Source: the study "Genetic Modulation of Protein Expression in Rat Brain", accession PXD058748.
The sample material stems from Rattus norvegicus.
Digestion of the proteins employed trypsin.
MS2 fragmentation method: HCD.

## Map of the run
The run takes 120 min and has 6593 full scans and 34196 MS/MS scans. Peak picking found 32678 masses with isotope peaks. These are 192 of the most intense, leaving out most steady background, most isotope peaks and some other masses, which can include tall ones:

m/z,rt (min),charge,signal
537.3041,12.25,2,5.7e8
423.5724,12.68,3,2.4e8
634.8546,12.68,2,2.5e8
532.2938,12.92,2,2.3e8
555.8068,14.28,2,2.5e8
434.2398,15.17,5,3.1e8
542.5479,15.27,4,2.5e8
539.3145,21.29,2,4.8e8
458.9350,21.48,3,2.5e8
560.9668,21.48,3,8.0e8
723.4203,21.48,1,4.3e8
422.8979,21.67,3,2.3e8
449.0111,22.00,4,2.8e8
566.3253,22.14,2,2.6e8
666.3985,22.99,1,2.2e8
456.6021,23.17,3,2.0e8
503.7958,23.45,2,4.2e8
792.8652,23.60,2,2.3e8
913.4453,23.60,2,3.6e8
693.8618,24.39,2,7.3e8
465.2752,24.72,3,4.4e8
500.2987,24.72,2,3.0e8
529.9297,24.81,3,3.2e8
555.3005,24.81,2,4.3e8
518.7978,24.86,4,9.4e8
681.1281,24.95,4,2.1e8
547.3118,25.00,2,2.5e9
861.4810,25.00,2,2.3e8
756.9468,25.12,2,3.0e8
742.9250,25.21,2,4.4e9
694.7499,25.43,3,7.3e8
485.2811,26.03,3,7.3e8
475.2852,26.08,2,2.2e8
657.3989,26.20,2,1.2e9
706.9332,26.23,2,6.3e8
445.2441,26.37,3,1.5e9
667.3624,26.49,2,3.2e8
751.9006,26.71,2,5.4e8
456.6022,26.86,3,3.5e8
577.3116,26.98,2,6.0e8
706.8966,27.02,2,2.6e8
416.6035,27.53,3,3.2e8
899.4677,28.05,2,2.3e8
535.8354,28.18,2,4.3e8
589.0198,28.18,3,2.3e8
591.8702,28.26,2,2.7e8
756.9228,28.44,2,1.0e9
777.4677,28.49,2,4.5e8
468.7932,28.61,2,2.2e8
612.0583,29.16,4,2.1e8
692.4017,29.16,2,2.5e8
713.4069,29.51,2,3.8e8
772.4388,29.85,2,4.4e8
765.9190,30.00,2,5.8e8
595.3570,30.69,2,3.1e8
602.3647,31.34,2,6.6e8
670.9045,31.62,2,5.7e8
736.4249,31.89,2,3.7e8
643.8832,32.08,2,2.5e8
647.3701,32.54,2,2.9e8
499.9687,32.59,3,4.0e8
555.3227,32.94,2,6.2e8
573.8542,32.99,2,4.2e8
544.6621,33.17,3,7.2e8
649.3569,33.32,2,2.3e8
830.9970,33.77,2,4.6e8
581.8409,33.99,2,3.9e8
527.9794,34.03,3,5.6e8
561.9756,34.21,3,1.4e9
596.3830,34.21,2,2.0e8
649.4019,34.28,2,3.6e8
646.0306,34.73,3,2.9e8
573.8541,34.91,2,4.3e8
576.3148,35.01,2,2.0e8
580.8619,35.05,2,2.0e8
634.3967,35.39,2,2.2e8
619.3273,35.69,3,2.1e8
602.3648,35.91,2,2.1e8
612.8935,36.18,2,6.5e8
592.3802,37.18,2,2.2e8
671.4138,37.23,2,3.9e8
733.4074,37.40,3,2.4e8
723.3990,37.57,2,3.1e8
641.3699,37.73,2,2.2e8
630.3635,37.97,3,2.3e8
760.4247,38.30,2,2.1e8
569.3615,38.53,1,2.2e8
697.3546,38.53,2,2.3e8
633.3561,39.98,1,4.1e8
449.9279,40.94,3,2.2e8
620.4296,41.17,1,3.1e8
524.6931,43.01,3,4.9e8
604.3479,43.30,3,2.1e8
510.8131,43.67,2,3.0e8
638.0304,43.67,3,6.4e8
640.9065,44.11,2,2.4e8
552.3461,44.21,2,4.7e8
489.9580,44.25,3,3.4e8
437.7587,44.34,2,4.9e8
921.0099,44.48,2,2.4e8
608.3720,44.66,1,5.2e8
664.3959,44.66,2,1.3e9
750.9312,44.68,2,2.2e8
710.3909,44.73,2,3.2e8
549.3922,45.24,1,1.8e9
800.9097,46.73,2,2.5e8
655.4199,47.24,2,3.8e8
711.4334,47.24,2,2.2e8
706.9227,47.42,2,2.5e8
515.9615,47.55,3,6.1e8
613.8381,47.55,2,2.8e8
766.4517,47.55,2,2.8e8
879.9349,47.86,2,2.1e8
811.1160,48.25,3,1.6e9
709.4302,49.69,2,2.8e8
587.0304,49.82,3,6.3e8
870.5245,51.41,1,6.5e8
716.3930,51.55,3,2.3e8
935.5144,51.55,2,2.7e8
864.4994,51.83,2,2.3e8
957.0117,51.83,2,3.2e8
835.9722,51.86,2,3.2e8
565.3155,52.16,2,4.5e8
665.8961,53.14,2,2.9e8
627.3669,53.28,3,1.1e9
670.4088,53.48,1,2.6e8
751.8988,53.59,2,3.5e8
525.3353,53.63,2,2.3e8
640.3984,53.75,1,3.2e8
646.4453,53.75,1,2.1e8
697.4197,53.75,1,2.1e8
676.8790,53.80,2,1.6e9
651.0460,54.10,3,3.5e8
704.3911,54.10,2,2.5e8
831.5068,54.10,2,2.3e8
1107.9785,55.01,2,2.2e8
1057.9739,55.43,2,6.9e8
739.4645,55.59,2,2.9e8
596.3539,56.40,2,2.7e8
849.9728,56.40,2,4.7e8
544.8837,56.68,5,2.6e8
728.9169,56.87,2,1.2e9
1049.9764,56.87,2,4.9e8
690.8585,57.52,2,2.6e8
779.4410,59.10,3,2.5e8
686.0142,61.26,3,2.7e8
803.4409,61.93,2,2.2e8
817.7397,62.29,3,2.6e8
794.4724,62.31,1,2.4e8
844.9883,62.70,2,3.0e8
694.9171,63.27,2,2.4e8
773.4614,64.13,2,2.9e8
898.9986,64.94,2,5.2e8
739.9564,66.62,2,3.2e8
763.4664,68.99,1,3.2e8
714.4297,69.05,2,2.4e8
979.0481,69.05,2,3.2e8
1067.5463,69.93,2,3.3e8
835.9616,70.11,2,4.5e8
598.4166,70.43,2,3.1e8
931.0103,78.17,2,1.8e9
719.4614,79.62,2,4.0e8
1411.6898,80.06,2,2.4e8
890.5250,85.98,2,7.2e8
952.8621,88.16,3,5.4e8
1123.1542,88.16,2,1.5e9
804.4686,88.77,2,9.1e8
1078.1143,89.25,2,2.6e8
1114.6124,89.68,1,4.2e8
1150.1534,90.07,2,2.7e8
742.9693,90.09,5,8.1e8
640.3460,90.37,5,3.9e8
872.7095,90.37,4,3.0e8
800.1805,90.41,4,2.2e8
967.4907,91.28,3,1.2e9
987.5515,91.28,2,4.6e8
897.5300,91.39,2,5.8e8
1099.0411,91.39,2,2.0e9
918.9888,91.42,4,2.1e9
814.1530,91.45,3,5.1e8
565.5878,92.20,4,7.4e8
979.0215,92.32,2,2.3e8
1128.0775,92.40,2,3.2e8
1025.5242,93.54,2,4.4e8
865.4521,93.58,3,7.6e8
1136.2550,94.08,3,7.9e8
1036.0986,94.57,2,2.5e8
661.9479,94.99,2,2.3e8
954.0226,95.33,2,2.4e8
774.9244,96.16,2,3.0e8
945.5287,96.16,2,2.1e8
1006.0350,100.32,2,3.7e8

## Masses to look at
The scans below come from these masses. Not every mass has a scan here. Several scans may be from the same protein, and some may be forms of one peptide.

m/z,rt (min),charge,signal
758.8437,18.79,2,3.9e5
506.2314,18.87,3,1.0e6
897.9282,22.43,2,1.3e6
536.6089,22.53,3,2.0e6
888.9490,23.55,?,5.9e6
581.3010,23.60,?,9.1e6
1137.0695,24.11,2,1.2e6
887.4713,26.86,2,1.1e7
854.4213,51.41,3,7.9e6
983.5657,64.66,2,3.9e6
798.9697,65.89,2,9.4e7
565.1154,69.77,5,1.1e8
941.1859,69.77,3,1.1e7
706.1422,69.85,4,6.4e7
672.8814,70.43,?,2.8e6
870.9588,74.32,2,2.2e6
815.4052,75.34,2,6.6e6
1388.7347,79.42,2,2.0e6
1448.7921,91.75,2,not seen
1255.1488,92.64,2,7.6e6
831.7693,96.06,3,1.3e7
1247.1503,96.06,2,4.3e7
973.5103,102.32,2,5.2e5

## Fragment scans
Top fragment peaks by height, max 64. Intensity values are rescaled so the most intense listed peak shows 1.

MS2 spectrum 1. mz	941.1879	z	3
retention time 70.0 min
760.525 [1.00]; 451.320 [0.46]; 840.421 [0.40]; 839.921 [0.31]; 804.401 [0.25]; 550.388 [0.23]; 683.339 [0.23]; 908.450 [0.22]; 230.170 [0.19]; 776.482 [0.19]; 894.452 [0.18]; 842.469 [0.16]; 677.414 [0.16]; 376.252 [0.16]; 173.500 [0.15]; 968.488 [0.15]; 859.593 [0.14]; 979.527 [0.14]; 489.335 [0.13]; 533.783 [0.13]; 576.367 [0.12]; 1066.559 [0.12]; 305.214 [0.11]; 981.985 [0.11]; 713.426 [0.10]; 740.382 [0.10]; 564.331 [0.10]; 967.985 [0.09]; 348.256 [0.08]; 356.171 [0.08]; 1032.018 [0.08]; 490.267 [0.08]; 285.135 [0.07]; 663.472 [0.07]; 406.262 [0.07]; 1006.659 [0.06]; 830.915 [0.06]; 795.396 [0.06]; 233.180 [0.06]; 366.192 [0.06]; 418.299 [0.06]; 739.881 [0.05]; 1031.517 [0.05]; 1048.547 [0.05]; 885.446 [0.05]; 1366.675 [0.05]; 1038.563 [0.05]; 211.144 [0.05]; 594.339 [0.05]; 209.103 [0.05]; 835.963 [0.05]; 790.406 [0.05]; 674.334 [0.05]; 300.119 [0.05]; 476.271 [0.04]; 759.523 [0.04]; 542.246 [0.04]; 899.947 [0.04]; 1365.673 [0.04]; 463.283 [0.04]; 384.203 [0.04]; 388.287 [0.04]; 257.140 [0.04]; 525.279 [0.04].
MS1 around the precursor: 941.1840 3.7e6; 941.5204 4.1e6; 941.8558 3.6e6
Putative peptide: (tmtpro)-AISHEHSPSDLEAHFVPLVK(tmtpro) - 99%
Marked peaks: 209.10 (internal AH) | 211.14 (internal PL) | 257.14 (internal HF-CO) | 285.14 (internal HF) | 300.12 (internal PSD) | 305.21 (tag ion) | 348.26 (a1) | 356.17 (internal AHF) | 376.25 (b1) | 384.20 (internal HFV) | 451.32 (y1) | 489.34 (b2) | 490.27 (b6 2+) | 533.78 (b7 2+) | 542.25 (internal PSDLE) | 550.39 (y2) | 576.37 (b3) | 663.47 (y3) | 674.33 (b10-H2O 2+) | 683.34 (b10 2+) | 713.43 (b4) | 739.88 (b11 2+) | 760.53 (y4) | 795.40 (b12-H2O 2+) | 804.40 (b12 2+) | 830.92 (b13-H2O 2+) | 839.92 (b13 2+) | 840.42 (b13 2+ iso1) | 842.47 (b5) | 859.59 (y5) | 908.45 (b14 2+) | 979.53 (b6) | 981.99 (b15 2+) | 1006.66 (y6) | 1031.52 (b16 2+) | 1032.02 (b16 2+ iso1) | 1038.56 (a7) | 1048.55 (b7-H2O) | 1066.56 (b7) | 1365.67 (b10) | 1366.68 (b10 iso1)

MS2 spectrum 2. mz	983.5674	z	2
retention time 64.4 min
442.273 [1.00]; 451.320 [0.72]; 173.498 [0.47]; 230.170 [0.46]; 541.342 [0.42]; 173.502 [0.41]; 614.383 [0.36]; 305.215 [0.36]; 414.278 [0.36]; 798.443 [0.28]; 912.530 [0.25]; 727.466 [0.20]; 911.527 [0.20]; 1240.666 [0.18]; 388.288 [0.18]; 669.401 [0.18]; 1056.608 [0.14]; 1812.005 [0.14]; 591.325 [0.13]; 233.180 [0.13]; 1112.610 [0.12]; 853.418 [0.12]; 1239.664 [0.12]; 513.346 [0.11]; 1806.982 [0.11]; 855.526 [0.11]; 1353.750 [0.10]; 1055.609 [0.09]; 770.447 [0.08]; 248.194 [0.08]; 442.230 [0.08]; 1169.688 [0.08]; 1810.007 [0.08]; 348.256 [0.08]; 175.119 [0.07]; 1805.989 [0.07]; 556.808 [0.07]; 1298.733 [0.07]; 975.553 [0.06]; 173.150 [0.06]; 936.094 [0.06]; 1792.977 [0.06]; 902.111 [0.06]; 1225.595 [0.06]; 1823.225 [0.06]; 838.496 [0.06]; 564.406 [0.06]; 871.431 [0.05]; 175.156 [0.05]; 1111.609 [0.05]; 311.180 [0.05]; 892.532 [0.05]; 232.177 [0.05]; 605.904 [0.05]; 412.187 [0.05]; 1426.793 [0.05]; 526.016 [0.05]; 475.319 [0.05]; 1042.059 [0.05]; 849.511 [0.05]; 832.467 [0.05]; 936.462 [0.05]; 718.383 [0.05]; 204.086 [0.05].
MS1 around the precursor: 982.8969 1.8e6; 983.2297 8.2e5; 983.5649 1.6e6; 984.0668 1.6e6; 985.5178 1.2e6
Putative peptide: (tmtpro)-HVQELAEQLYK(tmtpro) - 99%
Marked peaks: 305.22 (tag ion) | 414.28 (a1) | 442.23 (internal QELA) | 442.27 (b1) | 451.32 (y1) | 513.35 (a2) | 541.34 (b2) | 614.38 (y2) | 669.40 (b3) | 727.47 (y3) | 770.45 (a4) | 798.44 (b4) | 838.50 (y4-NH3) | 855.53 (y4) | 911.53 (b5) | 1055.61 (y6) | 1111.61 (b7) | 1239.66 (b8)

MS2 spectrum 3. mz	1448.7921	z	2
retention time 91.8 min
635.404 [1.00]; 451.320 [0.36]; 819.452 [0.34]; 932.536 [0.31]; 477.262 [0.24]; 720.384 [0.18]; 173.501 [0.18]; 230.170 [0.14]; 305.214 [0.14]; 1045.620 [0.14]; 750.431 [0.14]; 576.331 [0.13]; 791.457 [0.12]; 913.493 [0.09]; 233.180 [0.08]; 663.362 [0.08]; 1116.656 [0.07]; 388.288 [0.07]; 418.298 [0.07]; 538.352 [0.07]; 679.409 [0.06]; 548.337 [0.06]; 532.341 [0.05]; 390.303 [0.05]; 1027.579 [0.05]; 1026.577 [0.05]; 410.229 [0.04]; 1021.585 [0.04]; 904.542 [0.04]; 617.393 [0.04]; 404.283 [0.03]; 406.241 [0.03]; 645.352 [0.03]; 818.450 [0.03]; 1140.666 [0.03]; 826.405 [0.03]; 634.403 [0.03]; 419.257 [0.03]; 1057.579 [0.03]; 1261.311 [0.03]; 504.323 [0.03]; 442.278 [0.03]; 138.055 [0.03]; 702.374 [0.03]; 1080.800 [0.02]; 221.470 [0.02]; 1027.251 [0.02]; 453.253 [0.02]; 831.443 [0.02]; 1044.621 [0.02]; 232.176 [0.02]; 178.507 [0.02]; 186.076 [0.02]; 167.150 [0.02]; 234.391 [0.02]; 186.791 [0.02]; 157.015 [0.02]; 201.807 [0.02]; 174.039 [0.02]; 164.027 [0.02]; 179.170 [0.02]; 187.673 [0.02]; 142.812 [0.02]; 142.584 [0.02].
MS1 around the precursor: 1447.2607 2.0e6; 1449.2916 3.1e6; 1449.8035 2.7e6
Putative peptide: (tmtpro)-GDVSGVLIAGGENGNIILYDPSK(tmtpro) - 99%
Marked peaks: 305.21 (tag ion) | 451.32 (y1) | 477.26 (b2) | 538.35 (y2) | 548.34 (a3) | 576.33 (b3) | 617.39 (y3-H2O) | 635.40 (y3) | 645.35 (b4-H2O) | 663.36 (b4) | 702.37 (b5-H2O) | 720.38 (b5) | 750.43 (y4) | 791.46 (a6) | 819.45 (b6) | 904.54 (a7) | 913.49 (y5) | 932.54 (b7) | 1026.58 (y6) | 1027.58 (y6 iso1) | 1045.62 (b8) | 1116.66 (b9)

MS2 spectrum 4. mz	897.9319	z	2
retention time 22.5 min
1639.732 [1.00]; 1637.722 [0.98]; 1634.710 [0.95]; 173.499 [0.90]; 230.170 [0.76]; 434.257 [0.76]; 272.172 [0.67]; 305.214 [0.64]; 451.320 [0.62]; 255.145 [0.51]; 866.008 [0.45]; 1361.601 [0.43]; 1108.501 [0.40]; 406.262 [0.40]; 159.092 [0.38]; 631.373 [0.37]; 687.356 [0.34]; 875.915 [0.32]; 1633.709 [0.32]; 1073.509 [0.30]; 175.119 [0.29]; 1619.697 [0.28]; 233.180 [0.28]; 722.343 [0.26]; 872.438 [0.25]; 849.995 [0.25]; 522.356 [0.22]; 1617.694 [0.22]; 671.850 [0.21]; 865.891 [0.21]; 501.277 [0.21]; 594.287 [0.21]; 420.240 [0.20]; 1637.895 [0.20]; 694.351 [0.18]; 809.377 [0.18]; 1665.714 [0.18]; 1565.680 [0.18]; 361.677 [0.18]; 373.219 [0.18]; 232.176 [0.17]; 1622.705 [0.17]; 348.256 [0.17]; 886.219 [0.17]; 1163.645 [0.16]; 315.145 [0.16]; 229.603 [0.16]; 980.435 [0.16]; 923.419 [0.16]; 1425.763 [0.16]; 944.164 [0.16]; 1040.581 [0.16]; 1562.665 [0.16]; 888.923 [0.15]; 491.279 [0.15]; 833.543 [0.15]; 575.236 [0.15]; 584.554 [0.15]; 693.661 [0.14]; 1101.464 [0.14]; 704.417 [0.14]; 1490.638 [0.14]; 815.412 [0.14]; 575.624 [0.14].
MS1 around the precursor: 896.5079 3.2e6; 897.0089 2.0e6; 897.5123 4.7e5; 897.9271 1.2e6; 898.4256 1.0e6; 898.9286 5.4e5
Putative peptide: (tmtpro)-EC(cam)QSNGQWQTPR - 99%
Marked peaks: 159.09 (immonium W) | 175.12 (y1) | 255.15 (y2-NH3) | 272.17 (y2) | 305.21 (tag ion) | 373.22 (y3) | 406.26 (a1) | 434.26 (b1) | 501.28 (y4) | 594.29 (b2) | 687.36 (y5) | 694.35 (a3) | 722.34 (b3) | 809.38 (b4) | 815.41 (y6) | 872.44 (y7) | 888.92 (parent-H2O 2+) | 923.42 (b5) | 980.44 (b6) | 1073.51 (y9) | 1108.50 (b7) | 1361.60 (y11)

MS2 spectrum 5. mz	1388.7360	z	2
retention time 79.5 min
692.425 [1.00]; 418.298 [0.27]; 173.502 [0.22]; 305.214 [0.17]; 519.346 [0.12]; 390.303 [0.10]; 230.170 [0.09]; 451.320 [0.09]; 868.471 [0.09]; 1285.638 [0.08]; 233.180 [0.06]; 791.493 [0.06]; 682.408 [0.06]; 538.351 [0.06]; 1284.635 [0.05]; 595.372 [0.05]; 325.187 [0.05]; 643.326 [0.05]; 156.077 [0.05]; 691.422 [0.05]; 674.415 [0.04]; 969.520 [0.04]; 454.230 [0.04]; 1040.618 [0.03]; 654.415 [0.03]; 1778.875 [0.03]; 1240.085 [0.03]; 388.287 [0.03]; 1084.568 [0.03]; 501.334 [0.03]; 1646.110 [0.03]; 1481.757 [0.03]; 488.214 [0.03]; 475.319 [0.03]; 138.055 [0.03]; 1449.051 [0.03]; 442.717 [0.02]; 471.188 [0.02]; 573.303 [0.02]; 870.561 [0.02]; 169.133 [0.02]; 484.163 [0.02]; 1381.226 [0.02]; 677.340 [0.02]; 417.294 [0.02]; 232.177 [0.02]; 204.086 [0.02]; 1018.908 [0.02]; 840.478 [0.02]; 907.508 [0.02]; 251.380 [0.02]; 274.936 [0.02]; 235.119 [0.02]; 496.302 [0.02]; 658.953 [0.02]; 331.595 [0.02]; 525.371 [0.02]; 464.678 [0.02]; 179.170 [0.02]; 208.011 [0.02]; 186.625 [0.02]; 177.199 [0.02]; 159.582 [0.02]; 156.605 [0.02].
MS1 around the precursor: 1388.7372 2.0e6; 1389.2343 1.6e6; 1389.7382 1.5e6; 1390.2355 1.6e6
Putative peptide: (tmtpro)-ITYGETGGNSPVQEFTVPGSK(tmtpro) - 99%
Marked peaks: 305.21 (tag ion) | 325.19 (internal PVQ) | 390.30 (a1) | 418.30 (b1) | 451.32 (y1) | 454.23 (internal PVQE) | 501.33 (b2-H2O) | 519.35 (b2) | 538.35 (y2) | 595.37 (y3) | 654.42 (a3) | 674.42 (y4-H2O) | 682.41 (b3) | 692.43 (y4) | 791.49 (y5) | 840.48 (a5) | 868.47 (b5) | 969.52 (b6) | 1284.64 (b10) | 1285.64 (b10 iso1)

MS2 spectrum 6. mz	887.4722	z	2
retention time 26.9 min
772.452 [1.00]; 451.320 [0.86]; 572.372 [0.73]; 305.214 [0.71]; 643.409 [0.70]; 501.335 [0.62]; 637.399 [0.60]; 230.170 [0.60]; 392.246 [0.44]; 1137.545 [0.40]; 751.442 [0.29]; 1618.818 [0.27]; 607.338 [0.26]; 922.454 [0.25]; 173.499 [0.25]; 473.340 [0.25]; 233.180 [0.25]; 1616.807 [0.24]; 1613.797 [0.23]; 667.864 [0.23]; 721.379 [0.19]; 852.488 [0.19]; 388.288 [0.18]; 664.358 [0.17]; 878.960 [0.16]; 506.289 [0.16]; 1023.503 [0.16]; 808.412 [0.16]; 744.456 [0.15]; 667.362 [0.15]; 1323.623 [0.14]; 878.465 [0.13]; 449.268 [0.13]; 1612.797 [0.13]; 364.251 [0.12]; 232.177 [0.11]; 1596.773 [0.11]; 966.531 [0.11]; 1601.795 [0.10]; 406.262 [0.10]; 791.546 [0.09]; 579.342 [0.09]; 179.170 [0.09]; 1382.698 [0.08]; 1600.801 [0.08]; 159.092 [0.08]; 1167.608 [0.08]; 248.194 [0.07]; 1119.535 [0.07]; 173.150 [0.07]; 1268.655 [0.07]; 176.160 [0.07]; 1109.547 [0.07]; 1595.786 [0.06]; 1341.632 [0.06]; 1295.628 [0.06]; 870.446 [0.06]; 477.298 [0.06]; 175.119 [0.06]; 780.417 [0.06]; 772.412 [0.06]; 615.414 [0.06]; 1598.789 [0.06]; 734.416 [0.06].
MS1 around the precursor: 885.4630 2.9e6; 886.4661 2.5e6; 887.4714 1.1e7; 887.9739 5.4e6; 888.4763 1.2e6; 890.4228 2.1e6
Putative peptide: (tmtpro)-SGGTGGSNTNWK(tmtpro) - 99%
Marked peaks: 159.09 (immonium W) | 305.21 (tag ion) | 364.25 (a1) | 392.25 (b1) | 449.27 (b2) | 451.32 (y1) | 506.29 (b3) | 579.34 (a4) | 607.34 (b4) | 637.40 (y2) | 664.36 (b5) | 721.38 (b6) | 734.42 (y3-NH3) | 751.44 (y3) | 780.42 (a7) | 808.41 (b7) | 852.49 (y4) | 878.47 (parent-H2O 2+) | 878.96 (parent-NH3 2+) | 922.45 (b8) | 966.53 (y5) | 1023.50 (b9) | 1109.55 (a10) | 1119.54 (b10-H2O) | 1137.55 (b10) | 1167.61 (y8) | 1268.66 (y9) | 1295.63 (a11) | 1323.62 (b11) | 1382.70 (y11)

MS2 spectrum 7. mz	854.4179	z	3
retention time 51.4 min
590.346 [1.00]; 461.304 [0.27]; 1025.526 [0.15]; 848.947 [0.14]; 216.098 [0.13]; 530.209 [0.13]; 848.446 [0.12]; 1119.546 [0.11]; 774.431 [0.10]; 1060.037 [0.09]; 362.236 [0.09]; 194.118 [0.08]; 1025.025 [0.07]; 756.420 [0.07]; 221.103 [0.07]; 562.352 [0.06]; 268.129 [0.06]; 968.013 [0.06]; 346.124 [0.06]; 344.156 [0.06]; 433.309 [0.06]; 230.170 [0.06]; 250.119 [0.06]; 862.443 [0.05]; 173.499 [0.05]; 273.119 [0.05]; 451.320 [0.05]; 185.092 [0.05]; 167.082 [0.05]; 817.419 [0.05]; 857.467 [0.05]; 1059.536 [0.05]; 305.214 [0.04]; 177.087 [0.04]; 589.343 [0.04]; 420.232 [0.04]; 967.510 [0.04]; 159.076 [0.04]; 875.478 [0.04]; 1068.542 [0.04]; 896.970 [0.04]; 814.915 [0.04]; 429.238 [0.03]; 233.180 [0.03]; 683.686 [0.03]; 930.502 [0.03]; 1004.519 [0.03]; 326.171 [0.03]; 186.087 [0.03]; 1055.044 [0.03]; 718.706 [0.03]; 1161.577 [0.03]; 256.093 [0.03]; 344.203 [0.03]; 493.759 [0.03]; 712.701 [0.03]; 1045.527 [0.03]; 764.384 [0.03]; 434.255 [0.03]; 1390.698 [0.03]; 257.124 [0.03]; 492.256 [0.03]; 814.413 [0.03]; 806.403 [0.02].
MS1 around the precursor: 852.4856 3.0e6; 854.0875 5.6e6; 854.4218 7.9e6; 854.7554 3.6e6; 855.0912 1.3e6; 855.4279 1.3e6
Putative peptide: (tmtpro)-TPSPSC(cam)M(ox)GVSGVWGC(cam)RPHLR - 35%; or something else - 65%
Marked peaks: 305.21 (tag ion) | 562.35 (a3) | 590.35 (b3) | 756.42 (b5-H2O) | 774.43 (b5) | 814.41 (y14 2+) | 814.92 (y14 2+ iso1)

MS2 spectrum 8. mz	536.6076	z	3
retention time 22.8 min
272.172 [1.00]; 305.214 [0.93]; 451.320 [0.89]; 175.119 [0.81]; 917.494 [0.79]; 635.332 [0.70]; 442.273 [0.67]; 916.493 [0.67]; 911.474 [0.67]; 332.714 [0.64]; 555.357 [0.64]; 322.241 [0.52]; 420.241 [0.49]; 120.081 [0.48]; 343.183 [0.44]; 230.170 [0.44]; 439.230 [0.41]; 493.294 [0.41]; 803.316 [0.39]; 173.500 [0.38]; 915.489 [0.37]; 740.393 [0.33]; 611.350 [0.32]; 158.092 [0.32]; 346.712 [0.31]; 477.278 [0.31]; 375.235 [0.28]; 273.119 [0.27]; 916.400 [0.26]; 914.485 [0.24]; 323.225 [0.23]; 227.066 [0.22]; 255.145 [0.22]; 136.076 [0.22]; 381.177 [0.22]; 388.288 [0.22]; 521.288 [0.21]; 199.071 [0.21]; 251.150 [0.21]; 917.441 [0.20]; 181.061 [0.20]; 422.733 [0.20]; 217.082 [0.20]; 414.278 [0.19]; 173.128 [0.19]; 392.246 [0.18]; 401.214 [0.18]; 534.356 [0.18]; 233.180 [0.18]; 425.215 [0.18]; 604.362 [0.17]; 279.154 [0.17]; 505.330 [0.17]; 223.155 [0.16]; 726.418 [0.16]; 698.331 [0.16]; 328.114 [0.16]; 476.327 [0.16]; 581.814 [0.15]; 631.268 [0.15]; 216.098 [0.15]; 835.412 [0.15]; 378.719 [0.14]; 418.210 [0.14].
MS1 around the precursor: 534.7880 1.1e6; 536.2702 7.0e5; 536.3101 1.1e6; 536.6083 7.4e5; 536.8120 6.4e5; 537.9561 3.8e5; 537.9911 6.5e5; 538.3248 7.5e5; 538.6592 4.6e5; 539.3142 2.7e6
Putative peptide: (tmtpro)-HLHIGDDDEPR - 99%
Marked peaks: 158.09 (y1-NH3) | 175.12 (y1) | 255.15 (y2-NH3) | 272.17 (y2) | 305.21 (tag ion) | 346.71 (b3 2+) | 401.21 (y3) | 414.28 (a1) | 442.27 (b1) | 555.36 (b2) | 631.27 (y5) | 803.32 (y7) | 916.40 (y8)

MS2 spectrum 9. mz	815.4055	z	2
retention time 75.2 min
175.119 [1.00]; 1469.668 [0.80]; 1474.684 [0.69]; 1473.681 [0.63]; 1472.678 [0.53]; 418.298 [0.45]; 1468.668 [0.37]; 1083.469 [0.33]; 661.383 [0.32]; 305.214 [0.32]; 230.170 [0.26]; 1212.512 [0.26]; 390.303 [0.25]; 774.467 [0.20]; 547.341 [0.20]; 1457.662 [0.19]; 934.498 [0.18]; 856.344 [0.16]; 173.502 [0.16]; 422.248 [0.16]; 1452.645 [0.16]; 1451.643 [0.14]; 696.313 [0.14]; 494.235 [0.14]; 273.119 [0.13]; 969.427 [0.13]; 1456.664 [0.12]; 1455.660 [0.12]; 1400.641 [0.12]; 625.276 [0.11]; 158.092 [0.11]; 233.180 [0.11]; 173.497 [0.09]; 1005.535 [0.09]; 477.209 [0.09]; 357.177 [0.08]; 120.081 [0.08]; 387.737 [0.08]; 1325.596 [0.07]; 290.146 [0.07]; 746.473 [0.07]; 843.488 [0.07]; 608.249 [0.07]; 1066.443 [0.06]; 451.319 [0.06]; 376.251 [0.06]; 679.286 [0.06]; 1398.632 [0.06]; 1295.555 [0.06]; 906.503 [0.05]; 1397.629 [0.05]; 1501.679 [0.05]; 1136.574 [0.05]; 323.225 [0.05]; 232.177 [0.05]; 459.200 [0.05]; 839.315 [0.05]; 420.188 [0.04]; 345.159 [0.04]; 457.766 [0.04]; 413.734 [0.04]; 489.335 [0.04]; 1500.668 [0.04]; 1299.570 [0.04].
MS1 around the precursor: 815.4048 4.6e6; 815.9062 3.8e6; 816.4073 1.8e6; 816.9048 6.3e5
Putative peptide: (tmtpro)-IENLC(cam)AMGFDR - 99%
Marked peaks: 120.08 (immonium F) | 158.09 (y1-NH3) | 175.12 (y1) | 273.12 (y2-NH3) | 290.15 (y2) | 305.21 (tag ion) | 345.16 (internal LC(cam)A) | 357.18 (internal ENL) | 390.30 (a1) | 418.30 (b1) | 420.19 (y3-NH3) | 459.20 (internal NLC(cam)A) | 477.21 (y4-NH3) | 494.24 (y4) | 547.34 (b2) | 608.25 (y5-NH3) | 625.28 (y5) | 661.38 (b3) | 679.29 (y6-NH3) | 696.31 (y6) | 746.47 (a4) | 774.47 (b4) | 839.32 (y7-NH3) | 856.34 (y7) | 906.50 (a5) | 934.50 (b5) | 969.43 (y8) | 1005.54 (b6) | 1066.44 (y9-NH3) | 1083.47 (y9) | 1136.57 (b7) | 1212.51 (y10)

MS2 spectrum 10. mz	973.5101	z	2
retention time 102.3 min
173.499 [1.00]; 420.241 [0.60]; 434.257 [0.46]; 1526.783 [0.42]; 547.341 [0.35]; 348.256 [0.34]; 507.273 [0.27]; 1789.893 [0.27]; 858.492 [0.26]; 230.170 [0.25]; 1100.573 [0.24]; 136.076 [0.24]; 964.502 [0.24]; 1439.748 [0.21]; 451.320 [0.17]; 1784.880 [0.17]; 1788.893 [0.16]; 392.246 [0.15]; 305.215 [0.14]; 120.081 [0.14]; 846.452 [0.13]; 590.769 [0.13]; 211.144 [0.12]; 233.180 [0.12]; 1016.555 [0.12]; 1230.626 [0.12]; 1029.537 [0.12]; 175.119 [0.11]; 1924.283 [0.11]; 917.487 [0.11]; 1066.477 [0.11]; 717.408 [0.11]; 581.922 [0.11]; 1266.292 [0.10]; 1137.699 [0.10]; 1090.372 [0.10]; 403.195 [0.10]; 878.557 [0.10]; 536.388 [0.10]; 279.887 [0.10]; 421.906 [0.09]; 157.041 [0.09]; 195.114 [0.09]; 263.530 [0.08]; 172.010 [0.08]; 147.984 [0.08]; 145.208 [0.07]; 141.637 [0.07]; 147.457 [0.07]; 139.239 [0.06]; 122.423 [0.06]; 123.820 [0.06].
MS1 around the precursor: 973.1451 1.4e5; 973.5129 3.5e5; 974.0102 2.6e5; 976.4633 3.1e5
Putative peptide: (tmtpro)-DSPIEAVFSYLTGSR - 99%
Marked peaks: 120.08 (immonium F) | 136.08 (immonium Y) | 175.12 (y1) | 305.22 (tag ion) | 392.25 (a1) | 403.20 (y4-NH3) | 420.24 (b1) | 507.27 (b2) | 717.41 (b4) | 846.45 (b5) | 917.49 (b6) | 964.50 (parent-H2O 2+) | 1016.56 (b7) | 1029.54 (y9) | 1100.57 (y10) | 1439.75 (y13)

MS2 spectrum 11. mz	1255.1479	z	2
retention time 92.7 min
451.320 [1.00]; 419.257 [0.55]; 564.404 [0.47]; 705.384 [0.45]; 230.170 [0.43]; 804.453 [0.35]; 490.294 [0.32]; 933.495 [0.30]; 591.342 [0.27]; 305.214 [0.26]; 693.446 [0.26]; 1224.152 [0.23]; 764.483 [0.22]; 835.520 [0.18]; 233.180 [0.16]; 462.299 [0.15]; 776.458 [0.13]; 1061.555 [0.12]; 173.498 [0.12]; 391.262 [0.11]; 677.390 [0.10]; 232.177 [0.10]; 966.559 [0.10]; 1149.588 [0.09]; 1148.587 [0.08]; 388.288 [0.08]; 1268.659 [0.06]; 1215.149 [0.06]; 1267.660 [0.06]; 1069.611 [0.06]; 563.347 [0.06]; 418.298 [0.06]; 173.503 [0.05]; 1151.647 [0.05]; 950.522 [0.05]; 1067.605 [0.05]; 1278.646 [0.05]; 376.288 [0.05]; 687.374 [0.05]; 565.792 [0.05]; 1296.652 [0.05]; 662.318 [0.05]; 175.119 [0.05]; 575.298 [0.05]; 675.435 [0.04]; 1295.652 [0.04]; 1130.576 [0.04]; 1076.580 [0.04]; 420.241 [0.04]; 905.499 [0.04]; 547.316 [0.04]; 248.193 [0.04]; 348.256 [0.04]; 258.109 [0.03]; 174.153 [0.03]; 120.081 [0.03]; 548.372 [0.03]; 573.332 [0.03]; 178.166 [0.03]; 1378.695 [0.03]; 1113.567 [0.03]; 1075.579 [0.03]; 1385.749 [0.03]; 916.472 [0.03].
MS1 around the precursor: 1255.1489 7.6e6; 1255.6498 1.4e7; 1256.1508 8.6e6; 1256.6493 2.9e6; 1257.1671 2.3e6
Putative peptide: (tmtpro)-NATNVEQSFM(ox)TMAAEIK(tmtpro) - 99%
Marked peaks: 120.08 (immonium F) | 258.11 (internal EQ) | 305.21 (tag ion) | 391.26 (a1) | 419.26 (b1) | 451.32 (y1) | 462.30 (a2) | 490.29 (b2) | 563.35 (a3) | 564.40 (y2) | 573.33 (b3-H2O) | 591.34 (b3) | 675.44 (y3-H2O) | 677.39 (a4) | 687.37 (b4-H2O) | 693.45 (y3) | 705.38 (b4) | 764.48 (y4) | 776.46 (a5) | 804.45 (b5) | 835.52 (y5) | 905.50 (a6) | 916.47 (b6-NH3) | 933.50 (b6) | 966.56 (y6) | 1061.56 (b7) | 1067.61 (y7) | 1130.58 (b8-H2O) | 1148.59 (b8) | 1149.59 (b8 iso1) | 1267.66 (a9) | 1268.66 (a9 iso1) | 1295.65 (b9) | 1296.65 (b9 iso1) | 1378.70 (b10-CH4SO)

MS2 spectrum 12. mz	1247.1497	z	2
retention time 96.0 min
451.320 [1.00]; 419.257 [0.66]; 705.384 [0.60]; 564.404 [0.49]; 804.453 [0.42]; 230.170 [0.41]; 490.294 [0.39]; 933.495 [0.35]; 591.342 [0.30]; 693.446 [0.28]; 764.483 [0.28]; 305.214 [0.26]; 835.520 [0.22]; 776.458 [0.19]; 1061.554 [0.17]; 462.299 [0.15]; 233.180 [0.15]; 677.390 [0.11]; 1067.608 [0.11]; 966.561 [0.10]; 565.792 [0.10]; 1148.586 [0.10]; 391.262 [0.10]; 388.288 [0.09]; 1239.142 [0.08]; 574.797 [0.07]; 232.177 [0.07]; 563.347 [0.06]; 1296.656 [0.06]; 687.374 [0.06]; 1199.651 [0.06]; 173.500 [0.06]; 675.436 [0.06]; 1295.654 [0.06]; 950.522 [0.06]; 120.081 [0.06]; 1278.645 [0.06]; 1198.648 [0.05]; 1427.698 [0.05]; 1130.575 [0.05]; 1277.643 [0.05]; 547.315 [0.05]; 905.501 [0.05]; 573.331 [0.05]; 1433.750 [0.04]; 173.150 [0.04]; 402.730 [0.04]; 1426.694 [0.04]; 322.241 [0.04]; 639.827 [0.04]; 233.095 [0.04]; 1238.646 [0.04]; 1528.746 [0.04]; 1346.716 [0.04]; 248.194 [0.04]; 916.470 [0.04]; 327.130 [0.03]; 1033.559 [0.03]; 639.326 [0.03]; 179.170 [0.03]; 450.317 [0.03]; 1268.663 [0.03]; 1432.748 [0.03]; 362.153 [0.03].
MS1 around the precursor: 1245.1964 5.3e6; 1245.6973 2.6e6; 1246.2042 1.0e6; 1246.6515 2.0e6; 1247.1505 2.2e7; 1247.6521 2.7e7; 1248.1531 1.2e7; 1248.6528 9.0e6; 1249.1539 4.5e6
Against scan 11, this peptide measures about 16.00 Da lighter. Recurring here: scan 11's b9, y1, y2, y3, y4, y5, y6 and y7.
Putative peptide: (tmtpro)-NATNVEQSFMTMAAEIK(tmtpro) - 99%
Marked peaks: 120.08 (immonium F) | 233.10 (internal MT) | 305.21 (tag ion) | 391.26 (a1) | 419.26 (b1) | 451.32 (y1) | 462.30 (a2) | 490.29 (b2) | 563.35 (a3) | 564.40 (y2) | 573.33 (b3-H2O) | 591.34 (b3) | 675.44 (y3-H2O) | 677.39 (a4) | 687.37 (b4-H2O) | 693.45 (y3) | 705.38 (b4) | 764.48 (y4) | 776.46 (a5) | 804.45 (b5) | 835.52 (y5) | 905.50 (a6) | 916.47 (b6-NH3) | 933.50 (b6) | 966.56 (y6) | 1033.56 (a7) | 1061.55 (b7) | 1067.61 (y7) | 1130.58 (b8-H2O) | 1148.59 (b8) | 1198.65 (y8) | 1199.65 (y8 iso1) | 1238.65 (parent-NH3 2+) | 1239.14 (parent-NH3 2+ iso1) | 1277.64 (b9-H2O) | 1278.65 (b9-H2O iso1) | 1295.65 (b9) | 1296.66 (b9 iso1) | 1426.69 (b10) | 1427.70 (b10 iso1) | 1432.75 (y10) | 1433.75 (y10 iso1)

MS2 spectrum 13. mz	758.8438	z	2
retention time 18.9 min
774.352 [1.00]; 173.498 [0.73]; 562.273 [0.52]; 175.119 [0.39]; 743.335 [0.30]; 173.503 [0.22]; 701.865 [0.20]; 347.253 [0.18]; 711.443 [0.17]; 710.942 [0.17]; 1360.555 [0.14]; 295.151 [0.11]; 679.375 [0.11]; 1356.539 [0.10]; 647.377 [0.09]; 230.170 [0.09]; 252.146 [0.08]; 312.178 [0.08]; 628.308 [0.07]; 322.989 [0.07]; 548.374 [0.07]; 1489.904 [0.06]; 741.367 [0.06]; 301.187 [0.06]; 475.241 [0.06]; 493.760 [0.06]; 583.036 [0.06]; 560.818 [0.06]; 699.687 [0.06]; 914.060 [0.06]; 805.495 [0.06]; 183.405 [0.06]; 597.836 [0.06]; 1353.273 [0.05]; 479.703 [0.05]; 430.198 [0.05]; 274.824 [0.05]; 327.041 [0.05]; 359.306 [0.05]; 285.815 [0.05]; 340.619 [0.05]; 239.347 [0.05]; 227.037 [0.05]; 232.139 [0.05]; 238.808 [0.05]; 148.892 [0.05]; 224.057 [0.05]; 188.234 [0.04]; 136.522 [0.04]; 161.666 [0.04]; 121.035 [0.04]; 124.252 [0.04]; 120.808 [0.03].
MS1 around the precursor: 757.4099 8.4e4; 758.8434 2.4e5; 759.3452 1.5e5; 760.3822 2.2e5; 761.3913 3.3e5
Putative peptide: (tmtpro)-YC(cam)DPDSYHR - 98%
Marked peaks: 175.12 (y1) | 295.15 (y2-NH3) | 312.18 (y2) | 475.24 (y3) | 562.27 (y4) | 628.31 (b2) | 743.34 (b3) | 774.35 (y6)

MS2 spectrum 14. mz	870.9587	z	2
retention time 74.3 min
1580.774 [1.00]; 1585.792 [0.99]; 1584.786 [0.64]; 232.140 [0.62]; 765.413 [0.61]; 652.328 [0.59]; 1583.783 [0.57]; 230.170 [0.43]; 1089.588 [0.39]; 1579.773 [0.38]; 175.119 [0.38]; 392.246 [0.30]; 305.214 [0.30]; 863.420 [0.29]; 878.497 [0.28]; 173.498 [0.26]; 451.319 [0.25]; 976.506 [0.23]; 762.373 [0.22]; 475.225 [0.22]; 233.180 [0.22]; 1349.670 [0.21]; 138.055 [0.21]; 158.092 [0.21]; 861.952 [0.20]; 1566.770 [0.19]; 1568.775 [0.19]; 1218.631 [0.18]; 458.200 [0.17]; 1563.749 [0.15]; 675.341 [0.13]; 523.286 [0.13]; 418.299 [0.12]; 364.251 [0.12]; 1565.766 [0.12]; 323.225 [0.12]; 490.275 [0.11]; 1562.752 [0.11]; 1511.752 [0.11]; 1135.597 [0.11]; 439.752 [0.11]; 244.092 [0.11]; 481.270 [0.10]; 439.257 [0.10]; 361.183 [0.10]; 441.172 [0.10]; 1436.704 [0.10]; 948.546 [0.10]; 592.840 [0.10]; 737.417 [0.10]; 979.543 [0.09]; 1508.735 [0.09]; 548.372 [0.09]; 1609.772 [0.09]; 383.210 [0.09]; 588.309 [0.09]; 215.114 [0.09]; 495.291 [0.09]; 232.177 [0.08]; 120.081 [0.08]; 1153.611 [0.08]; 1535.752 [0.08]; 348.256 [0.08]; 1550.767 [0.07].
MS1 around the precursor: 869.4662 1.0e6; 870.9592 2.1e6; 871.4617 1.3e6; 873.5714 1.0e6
Putative peptide: (tmtpro)-SMELLTSSLNEGR - 99%
Marked peaks: 158.09 (y1-NH3) | 175.12 (y1) | 215.11 (y2-NH3) | 232.14 (y2) | 244.09 (internal NE) | 305.21 (tag ion) | 361.18 (y3) | 364.25 (a1) | 392.25 (b1) | 458.20 (y4-NH3) | 475.23 (y4) | 495.29 (a2) | 523.29 (b2) | 588.31 (y5) | 652.33 (b3) | 675.34 (y6) | 737.42 (a4) | 762.37 (y7) | 765.41 (b4) | 861.95 (parent-H2O 2+) | 863.42 (y8) | 878.50 (b5) | 976.51 (y9) | 979.54 (b6) | 1089.59 (y10) | 1135.60 (b8-H2O) | 1153.61 (b8) | 1218.63 (y11) | 1349.67 (y12)

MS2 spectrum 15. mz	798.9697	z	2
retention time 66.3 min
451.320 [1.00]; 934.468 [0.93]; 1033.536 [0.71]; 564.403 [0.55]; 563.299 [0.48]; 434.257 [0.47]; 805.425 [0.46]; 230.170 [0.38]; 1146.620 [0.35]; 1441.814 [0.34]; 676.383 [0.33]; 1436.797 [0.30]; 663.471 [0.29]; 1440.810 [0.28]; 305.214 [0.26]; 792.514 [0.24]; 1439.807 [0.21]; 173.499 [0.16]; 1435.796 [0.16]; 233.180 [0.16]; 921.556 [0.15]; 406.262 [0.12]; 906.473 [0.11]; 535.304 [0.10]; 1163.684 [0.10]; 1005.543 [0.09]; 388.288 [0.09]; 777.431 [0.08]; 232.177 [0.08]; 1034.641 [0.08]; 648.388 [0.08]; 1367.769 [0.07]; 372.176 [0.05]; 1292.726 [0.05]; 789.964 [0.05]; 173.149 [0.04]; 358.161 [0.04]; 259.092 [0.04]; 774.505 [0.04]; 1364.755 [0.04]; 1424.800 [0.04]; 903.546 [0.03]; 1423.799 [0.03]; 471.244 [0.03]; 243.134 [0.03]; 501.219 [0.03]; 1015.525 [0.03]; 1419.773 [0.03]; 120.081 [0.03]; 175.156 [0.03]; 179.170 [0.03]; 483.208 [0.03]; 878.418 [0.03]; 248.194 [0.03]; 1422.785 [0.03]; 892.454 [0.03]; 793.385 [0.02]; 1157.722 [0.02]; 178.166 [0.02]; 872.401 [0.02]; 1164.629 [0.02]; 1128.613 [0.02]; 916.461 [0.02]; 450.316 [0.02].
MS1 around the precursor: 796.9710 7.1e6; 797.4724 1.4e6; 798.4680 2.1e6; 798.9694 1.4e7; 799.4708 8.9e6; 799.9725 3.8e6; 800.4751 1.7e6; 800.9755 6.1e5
Putative peptide: (tmtpro)-EELEEVIK(tmtpro) - 85%; or (tmtpro)-EEIEEVLK(tmtpro) - 10%
The sequence fits with Ile and with Leu.
Marked peaks for the first candidate: 243.13 (internal EL) | 259.09 (internal EE) | 305.21 (tag ion) | 358.16 (internal EEV) | 372.18 (internal ELE) | 406.26 (a1) | 434.26 (b1) | 451.32 (y1) | 471.24 (internal LEEV) | 501.22 (internal ELEE) | 535.30 (a2) | 563.30 (b2) | 564.40 (y2) | 648.39 (a3) | 663.47 (y3) | 676.38 (b3) | 774.51 (y4-H2O) | 777.43 (a4) | 789.96 (parent-H2O 2+) | 792.51 (y4) | 805.43 (b4) | 903.55 (y5-H2O) | 906.47 (a5) | 916.46 (b5-H2O) | 921.56 (y5) | 934.47 (b5) | 1005.54 (a6) | 1015.53 (b6-H2O) | 1033.54 (b6) | 1034.64 (y6) | 1128.61 (b7-H2O) | 1146.62 (b7) | 1163.68 (y7)

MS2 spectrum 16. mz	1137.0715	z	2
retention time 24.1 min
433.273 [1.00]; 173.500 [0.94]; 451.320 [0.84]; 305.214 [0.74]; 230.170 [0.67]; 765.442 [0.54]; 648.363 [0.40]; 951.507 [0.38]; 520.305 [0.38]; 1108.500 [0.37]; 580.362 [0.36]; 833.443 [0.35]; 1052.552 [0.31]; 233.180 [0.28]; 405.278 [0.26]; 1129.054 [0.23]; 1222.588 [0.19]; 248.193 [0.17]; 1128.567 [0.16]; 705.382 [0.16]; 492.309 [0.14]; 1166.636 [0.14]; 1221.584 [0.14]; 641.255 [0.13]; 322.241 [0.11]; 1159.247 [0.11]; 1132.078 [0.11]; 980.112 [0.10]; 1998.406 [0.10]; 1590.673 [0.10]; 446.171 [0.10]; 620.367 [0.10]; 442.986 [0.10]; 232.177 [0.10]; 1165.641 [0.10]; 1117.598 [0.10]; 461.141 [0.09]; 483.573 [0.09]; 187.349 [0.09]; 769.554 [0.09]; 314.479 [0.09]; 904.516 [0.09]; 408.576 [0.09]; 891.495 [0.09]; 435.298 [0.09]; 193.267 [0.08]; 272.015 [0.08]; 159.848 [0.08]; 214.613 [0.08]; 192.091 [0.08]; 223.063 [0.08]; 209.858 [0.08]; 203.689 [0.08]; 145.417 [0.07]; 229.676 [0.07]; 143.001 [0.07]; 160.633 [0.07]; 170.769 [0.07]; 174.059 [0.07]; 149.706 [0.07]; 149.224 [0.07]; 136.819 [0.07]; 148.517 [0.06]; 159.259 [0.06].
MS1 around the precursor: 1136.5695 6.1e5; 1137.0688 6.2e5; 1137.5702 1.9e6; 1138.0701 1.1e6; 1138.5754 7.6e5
Putative peptide: (tmtpro)-QSQGQC(cam)DLTGEGQEK(tmtpro) - 99%
Marked peaks: 305.21 (tag ion) | 405.28 (a1) | 433.27 (b1) | 451.32 (y1) | 461.14 (internal GQC(cam)D) | 492.31 (a2) | 520.31 (b2) | 580.36 (y2) | 620.37 (a3) | 648.36 (b3) | 705.38 (b4) | 765.44 (y4) | 833.44 (b5) | 951.51 (y6) | 1052.55 (y7) | 1108.50 (b7) | 1165.64 (y8) | 1166.64 (y8 iso1) | 1221.58 (b8) | 1222.59 (b8 iso1)

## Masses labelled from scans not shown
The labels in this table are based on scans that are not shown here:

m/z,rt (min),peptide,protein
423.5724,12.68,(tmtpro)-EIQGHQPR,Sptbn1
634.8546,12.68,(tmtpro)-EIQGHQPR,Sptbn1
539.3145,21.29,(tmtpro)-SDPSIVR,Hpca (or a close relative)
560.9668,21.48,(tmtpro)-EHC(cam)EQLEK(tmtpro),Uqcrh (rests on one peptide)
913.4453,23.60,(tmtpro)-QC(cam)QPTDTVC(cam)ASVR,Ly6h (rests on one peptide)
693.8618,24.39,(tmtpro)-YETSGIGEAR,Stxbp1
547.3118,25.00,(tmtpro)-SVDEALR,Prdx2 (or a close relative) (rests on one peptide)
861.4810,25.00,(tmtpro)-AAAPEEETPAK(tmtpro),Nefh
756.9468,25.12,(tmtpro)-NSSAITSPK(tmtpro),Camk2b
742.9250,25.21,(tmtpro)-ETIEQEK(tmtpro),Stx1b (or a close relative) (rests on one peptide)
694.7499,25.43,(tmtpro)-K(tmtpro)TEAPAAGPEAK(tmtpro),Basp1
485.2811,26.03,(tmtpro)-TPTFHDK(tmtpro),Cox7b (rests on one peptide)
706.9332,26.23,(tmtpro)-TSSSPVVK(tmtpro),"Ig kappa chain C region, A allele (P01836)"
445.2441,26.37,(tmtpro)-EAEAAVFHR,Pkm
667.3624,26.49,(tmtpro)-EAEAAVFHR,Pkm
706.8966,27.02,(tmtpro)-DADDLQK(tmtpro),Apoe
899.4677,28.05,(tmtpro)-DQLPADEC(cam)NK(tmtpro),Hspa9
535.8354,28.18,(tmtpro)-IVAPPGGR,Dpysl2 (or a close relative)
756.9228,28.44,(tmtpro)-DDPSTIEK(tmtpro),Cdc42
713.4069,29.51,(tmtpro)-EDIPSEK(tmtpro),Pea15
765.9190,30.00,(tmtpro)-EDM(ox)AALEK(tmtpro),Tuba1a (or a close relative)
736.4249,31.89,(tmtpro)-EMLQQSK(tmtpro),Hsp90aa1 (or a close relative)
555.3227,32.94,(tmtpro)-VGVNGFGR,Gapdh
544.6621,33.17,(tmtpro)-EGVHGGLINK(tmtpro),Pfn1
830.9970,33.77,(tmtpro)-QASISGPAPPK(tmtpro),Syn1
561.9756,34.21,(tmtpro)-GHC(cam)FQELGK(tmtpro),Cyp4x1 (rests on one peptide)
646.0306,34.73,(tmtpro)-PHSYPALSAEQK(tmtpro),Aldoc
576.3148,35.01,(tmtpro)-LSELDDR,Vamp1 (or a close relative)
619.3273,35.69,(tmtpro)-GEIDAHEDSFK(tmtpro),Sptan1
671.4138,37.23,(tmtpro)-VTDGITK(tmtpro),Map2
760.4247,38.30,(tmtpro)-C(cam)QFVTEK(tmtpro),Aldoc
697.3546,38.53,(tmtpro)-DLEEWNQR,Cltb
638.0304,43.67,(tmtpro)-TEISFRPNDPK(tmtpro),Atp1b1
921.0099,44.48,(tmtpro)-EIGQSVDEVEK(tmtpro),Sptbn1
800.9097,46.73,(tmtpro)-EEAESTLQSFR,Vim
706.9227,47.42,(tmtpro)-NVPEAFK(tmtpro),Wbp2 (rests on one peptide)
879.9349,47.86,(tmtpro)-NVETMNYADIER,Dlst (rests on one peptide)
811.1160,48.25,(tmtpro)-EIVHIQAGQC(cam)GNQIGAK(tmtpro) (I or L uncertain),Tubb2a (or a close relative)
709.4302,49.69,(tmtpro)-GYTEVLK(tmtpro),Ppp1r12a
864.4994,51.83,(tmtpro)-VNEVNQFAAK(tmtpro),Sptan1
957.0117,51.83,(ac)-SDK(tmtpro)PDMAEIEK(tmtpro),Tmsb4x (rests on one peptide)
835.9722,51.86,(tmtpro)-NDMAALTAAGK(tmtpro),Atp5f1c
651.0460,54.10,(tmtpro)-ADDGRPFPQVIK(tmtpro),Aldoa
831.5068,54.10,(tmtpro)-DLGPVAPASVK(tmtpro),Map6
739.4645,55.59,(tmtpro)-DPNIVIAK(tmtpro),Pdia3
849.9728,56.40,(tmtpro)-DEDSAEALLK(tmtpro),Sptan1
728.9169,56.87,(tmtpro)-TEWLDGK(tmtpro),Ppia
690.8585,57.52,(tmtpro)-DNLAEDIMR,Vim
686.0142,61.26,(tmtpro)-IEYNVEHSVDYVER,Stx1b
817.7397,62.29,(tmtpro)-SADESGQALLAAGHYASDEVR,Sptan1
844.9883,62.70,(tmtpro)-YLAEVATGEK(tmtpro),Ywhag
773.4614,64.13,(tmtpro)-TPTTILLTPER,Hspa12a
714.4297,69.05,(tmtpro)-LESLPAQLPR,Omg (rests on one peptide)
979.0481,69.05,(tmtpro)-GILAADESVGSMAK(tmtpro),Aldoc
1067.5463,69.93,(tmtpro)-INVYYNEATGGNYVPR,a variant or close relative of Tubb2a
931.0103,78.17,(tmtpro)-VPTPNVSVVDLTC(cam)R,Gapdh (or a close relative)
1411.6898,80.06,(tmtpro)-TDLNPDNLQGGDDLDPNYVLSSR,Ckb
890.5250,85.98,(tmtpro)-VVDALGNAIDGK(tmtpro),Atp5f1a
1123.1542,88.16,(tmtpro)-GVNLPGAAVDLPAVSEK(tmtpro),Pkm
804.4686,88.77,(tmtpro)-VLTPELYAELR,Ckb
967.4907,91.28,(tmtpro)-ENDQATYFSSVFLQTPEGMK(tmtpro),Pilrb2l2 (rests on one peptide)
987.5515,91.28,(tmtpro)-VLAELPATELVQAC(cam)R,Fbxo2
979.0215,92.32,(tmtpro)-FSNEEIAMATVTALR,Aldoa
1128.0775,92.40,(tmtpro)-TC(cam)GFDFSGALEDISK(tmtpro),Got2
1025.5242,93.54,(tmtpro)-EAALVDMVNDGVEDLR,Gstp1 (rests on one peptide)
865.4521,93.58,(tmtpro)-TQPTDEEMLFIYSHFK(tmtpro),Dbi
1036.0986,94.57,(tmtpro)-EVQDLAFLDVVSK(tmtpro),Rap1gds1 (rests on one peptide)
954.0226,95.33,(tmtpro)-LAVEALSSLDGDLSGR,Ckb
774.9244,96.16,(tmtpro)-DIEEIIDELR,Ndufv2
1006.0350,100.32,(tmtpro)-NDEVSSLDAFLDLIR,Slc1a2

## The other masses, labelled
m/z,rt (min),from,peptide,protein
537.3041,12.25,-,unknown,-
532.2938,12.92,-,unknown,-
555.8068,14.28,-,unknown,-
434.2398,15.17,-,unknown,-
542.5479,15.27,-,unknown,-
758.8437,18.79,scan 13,(tmtpro)-YC(cam)DPDSYHR,U2af2
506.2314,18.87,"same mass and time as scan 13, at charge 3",(tmtpro)-YC(cam)DPDSYHR,U2af2
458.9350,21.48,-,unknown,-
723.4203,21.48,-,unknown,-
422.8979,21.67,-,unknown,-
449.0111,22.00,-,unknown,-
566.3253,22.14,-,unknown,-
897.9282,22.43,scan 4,(tmtpro)-EC(cam)QSNGQWQTPR,Complement C2 (Q7TP05)
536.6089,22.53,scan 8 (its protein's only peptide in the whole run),(tmtpro)-HLHIGDDDEPR,Lig4 (rests on one peptide)
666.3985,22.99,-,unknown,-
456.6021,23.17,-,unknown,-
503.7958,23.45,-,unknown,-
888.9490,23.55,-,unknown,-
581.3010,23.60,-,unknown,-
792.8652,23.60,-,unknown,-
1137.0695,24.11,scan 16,(tmtpro)-QSQGQC(cam)DLTGEGQEK(tmtpro),Efl1
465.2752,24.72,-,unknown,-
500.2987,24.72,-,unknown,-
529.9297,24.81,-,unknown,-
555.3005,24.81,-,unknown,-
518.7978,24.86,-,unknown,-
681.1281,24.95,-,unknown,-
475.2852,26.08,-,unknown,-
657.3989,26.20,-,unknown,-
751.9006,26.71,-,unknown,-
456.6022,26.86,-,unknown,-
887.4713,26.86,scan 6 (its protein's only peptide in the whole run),(tmtpro)-SGGTGGSNTNWK(tmtpro),Rpa1 (rests on one peptide)
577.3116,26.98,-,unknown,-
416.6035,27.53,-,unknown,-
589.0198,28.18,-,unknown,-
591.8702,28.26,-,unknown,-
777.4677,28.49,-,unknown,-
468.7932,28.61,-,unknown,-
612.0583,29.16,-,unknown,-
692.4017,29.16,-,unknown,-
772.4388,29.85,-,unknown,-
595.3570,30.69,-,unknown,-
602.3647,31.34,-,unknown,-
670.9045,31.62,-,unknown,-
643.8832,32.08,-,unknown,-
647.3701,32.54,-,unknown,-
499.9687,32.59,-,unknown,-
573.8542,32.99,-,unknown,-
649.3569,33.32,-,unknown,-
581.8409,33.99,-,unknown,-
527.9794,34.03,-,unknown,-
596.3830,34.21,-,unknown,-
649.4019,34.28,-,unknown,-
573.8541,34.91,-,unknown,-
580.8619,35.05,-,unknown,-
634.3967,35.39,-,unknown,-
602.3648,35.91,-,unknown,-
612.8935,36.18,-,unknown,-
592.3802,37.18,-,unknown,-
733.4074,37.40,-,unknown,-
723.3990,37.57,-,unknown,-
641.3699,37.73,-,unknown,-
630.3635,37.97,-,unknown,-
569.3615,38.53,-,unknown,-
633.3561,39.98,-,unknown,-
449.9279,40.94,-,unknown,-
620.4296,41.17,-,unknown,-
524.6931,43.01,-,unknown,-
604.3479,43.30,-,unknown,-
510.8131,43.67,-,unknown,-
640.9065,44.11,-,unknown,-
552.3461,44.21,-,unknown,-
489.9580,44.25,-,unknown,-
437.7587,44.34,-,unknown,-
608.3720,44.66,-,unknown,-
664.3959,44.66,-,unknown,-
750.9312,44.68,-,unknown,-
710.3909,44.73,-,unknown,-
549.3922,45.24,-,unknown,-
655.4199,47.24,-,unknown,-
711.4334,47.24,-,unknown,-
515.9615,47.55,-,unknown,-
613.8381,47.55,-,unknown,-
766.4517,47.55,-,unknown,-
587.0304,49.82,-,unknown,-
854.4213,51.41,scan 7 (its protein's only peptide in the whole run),(tmtpro)-TPSPSC(cam)M(ox)GVSGVWGC(cam)RPHLR (only a guess),"RCG22242 (A6INB6), if the peptide is right (rests on one peptide)"
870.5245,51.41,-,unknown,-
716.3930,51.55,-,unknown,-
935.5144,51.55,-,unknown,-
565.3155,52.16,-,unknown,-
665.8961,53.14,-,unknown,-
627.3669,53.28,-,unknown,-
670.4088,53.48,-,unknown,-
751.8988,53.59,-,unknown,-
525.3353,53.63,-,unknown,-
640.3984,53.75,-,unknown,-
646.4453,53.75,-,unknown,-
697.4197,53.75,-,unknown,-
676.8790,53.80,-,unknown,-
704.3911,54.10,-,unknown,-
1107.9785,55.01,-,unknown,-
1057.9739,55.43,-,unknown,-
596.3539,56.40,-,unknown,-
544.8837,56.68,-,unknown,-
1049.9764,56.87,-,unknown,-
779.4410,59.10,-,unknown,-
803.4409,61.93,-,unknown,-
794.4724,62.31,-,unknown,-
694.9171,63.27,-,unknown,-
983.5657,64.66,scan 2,(tmtpro)-HVQELAEQLYK(tmtpro),Sbf1
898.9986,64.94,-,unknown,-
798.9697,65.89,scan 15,(tmtpro)-EELEEVIK(tmtpro),Psma5
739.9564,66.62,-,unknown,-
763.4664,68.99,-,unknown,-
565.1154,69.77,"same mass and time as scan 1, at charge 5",(tmtpro)-AISHEHSPSDLEAHFVPLVK(tmtpro),Ppp2r1a
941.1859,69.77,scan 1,(tmtpro)-AISHEHSPSDLEAHFVPLVK(tmtpro),Ppp2r1a
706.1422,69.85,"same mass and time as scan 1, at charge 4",(tmtpro)-AISHEHSPSDLEAHFVPLVK(tmtpro),Ppp2r1a
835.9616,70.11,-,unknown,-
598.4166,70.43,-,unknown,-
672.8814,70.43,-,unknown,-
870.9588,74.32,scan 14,(tmtpro)-SMELLTSSLNEGR,Efl1
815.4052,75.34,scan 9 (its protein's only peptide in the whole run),(tmtpro)-IENLC(cam)AMGFDR,Ube2k (rests on one peptide)
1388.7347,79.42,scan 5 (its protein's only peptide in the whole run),(tmtpro)-ITYGETGGNSPVQEFTVPGSK(tmtpro),Fn1 (rests on one peptide)
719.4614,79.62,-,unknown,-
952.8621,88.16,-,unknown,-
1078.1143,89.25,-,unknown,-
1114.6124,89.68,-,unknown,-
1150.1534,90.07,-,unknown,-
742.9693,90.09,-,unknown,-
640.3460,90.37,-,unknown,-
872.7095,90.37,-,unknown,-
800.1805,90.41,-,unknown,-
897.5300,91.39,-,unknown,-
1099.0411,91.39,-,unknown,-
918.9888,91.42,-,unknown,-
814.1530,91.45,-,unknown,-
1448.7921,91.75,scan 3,(tmtpro)-GDVSGVLIAGGENGNIILYDPSK(tmtpro),Sec31a
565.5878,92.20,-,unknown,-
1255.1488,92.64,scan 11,(tmtpro)-NATNVEQSFM(ox)TMAAEIK(tmtpro),Rab1A
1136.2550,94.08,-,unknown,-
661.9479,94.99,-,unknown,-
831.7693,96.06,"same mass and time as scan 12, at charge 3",(tmtpro)-NATNVEQSFMTMAAEIK(tmtpro),Rab1A
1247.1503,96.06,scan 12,(tmtpro)-NATNVEQSFMTMAAEIK(tmtpro),Rab1A
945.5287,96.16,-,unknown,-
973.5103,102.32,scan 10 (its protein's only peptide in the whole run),(tmtpro)-DSPIEAVFSYLTGSR,Nup98 (rests on one peptide)

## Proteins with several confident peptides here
- Scans 14 and 16: 2 peptides of Elongation factor-like GTPase 1 (Efl1, A6JCK4). These scans cover residues 775-787 and 911-925 of its 1127 residues.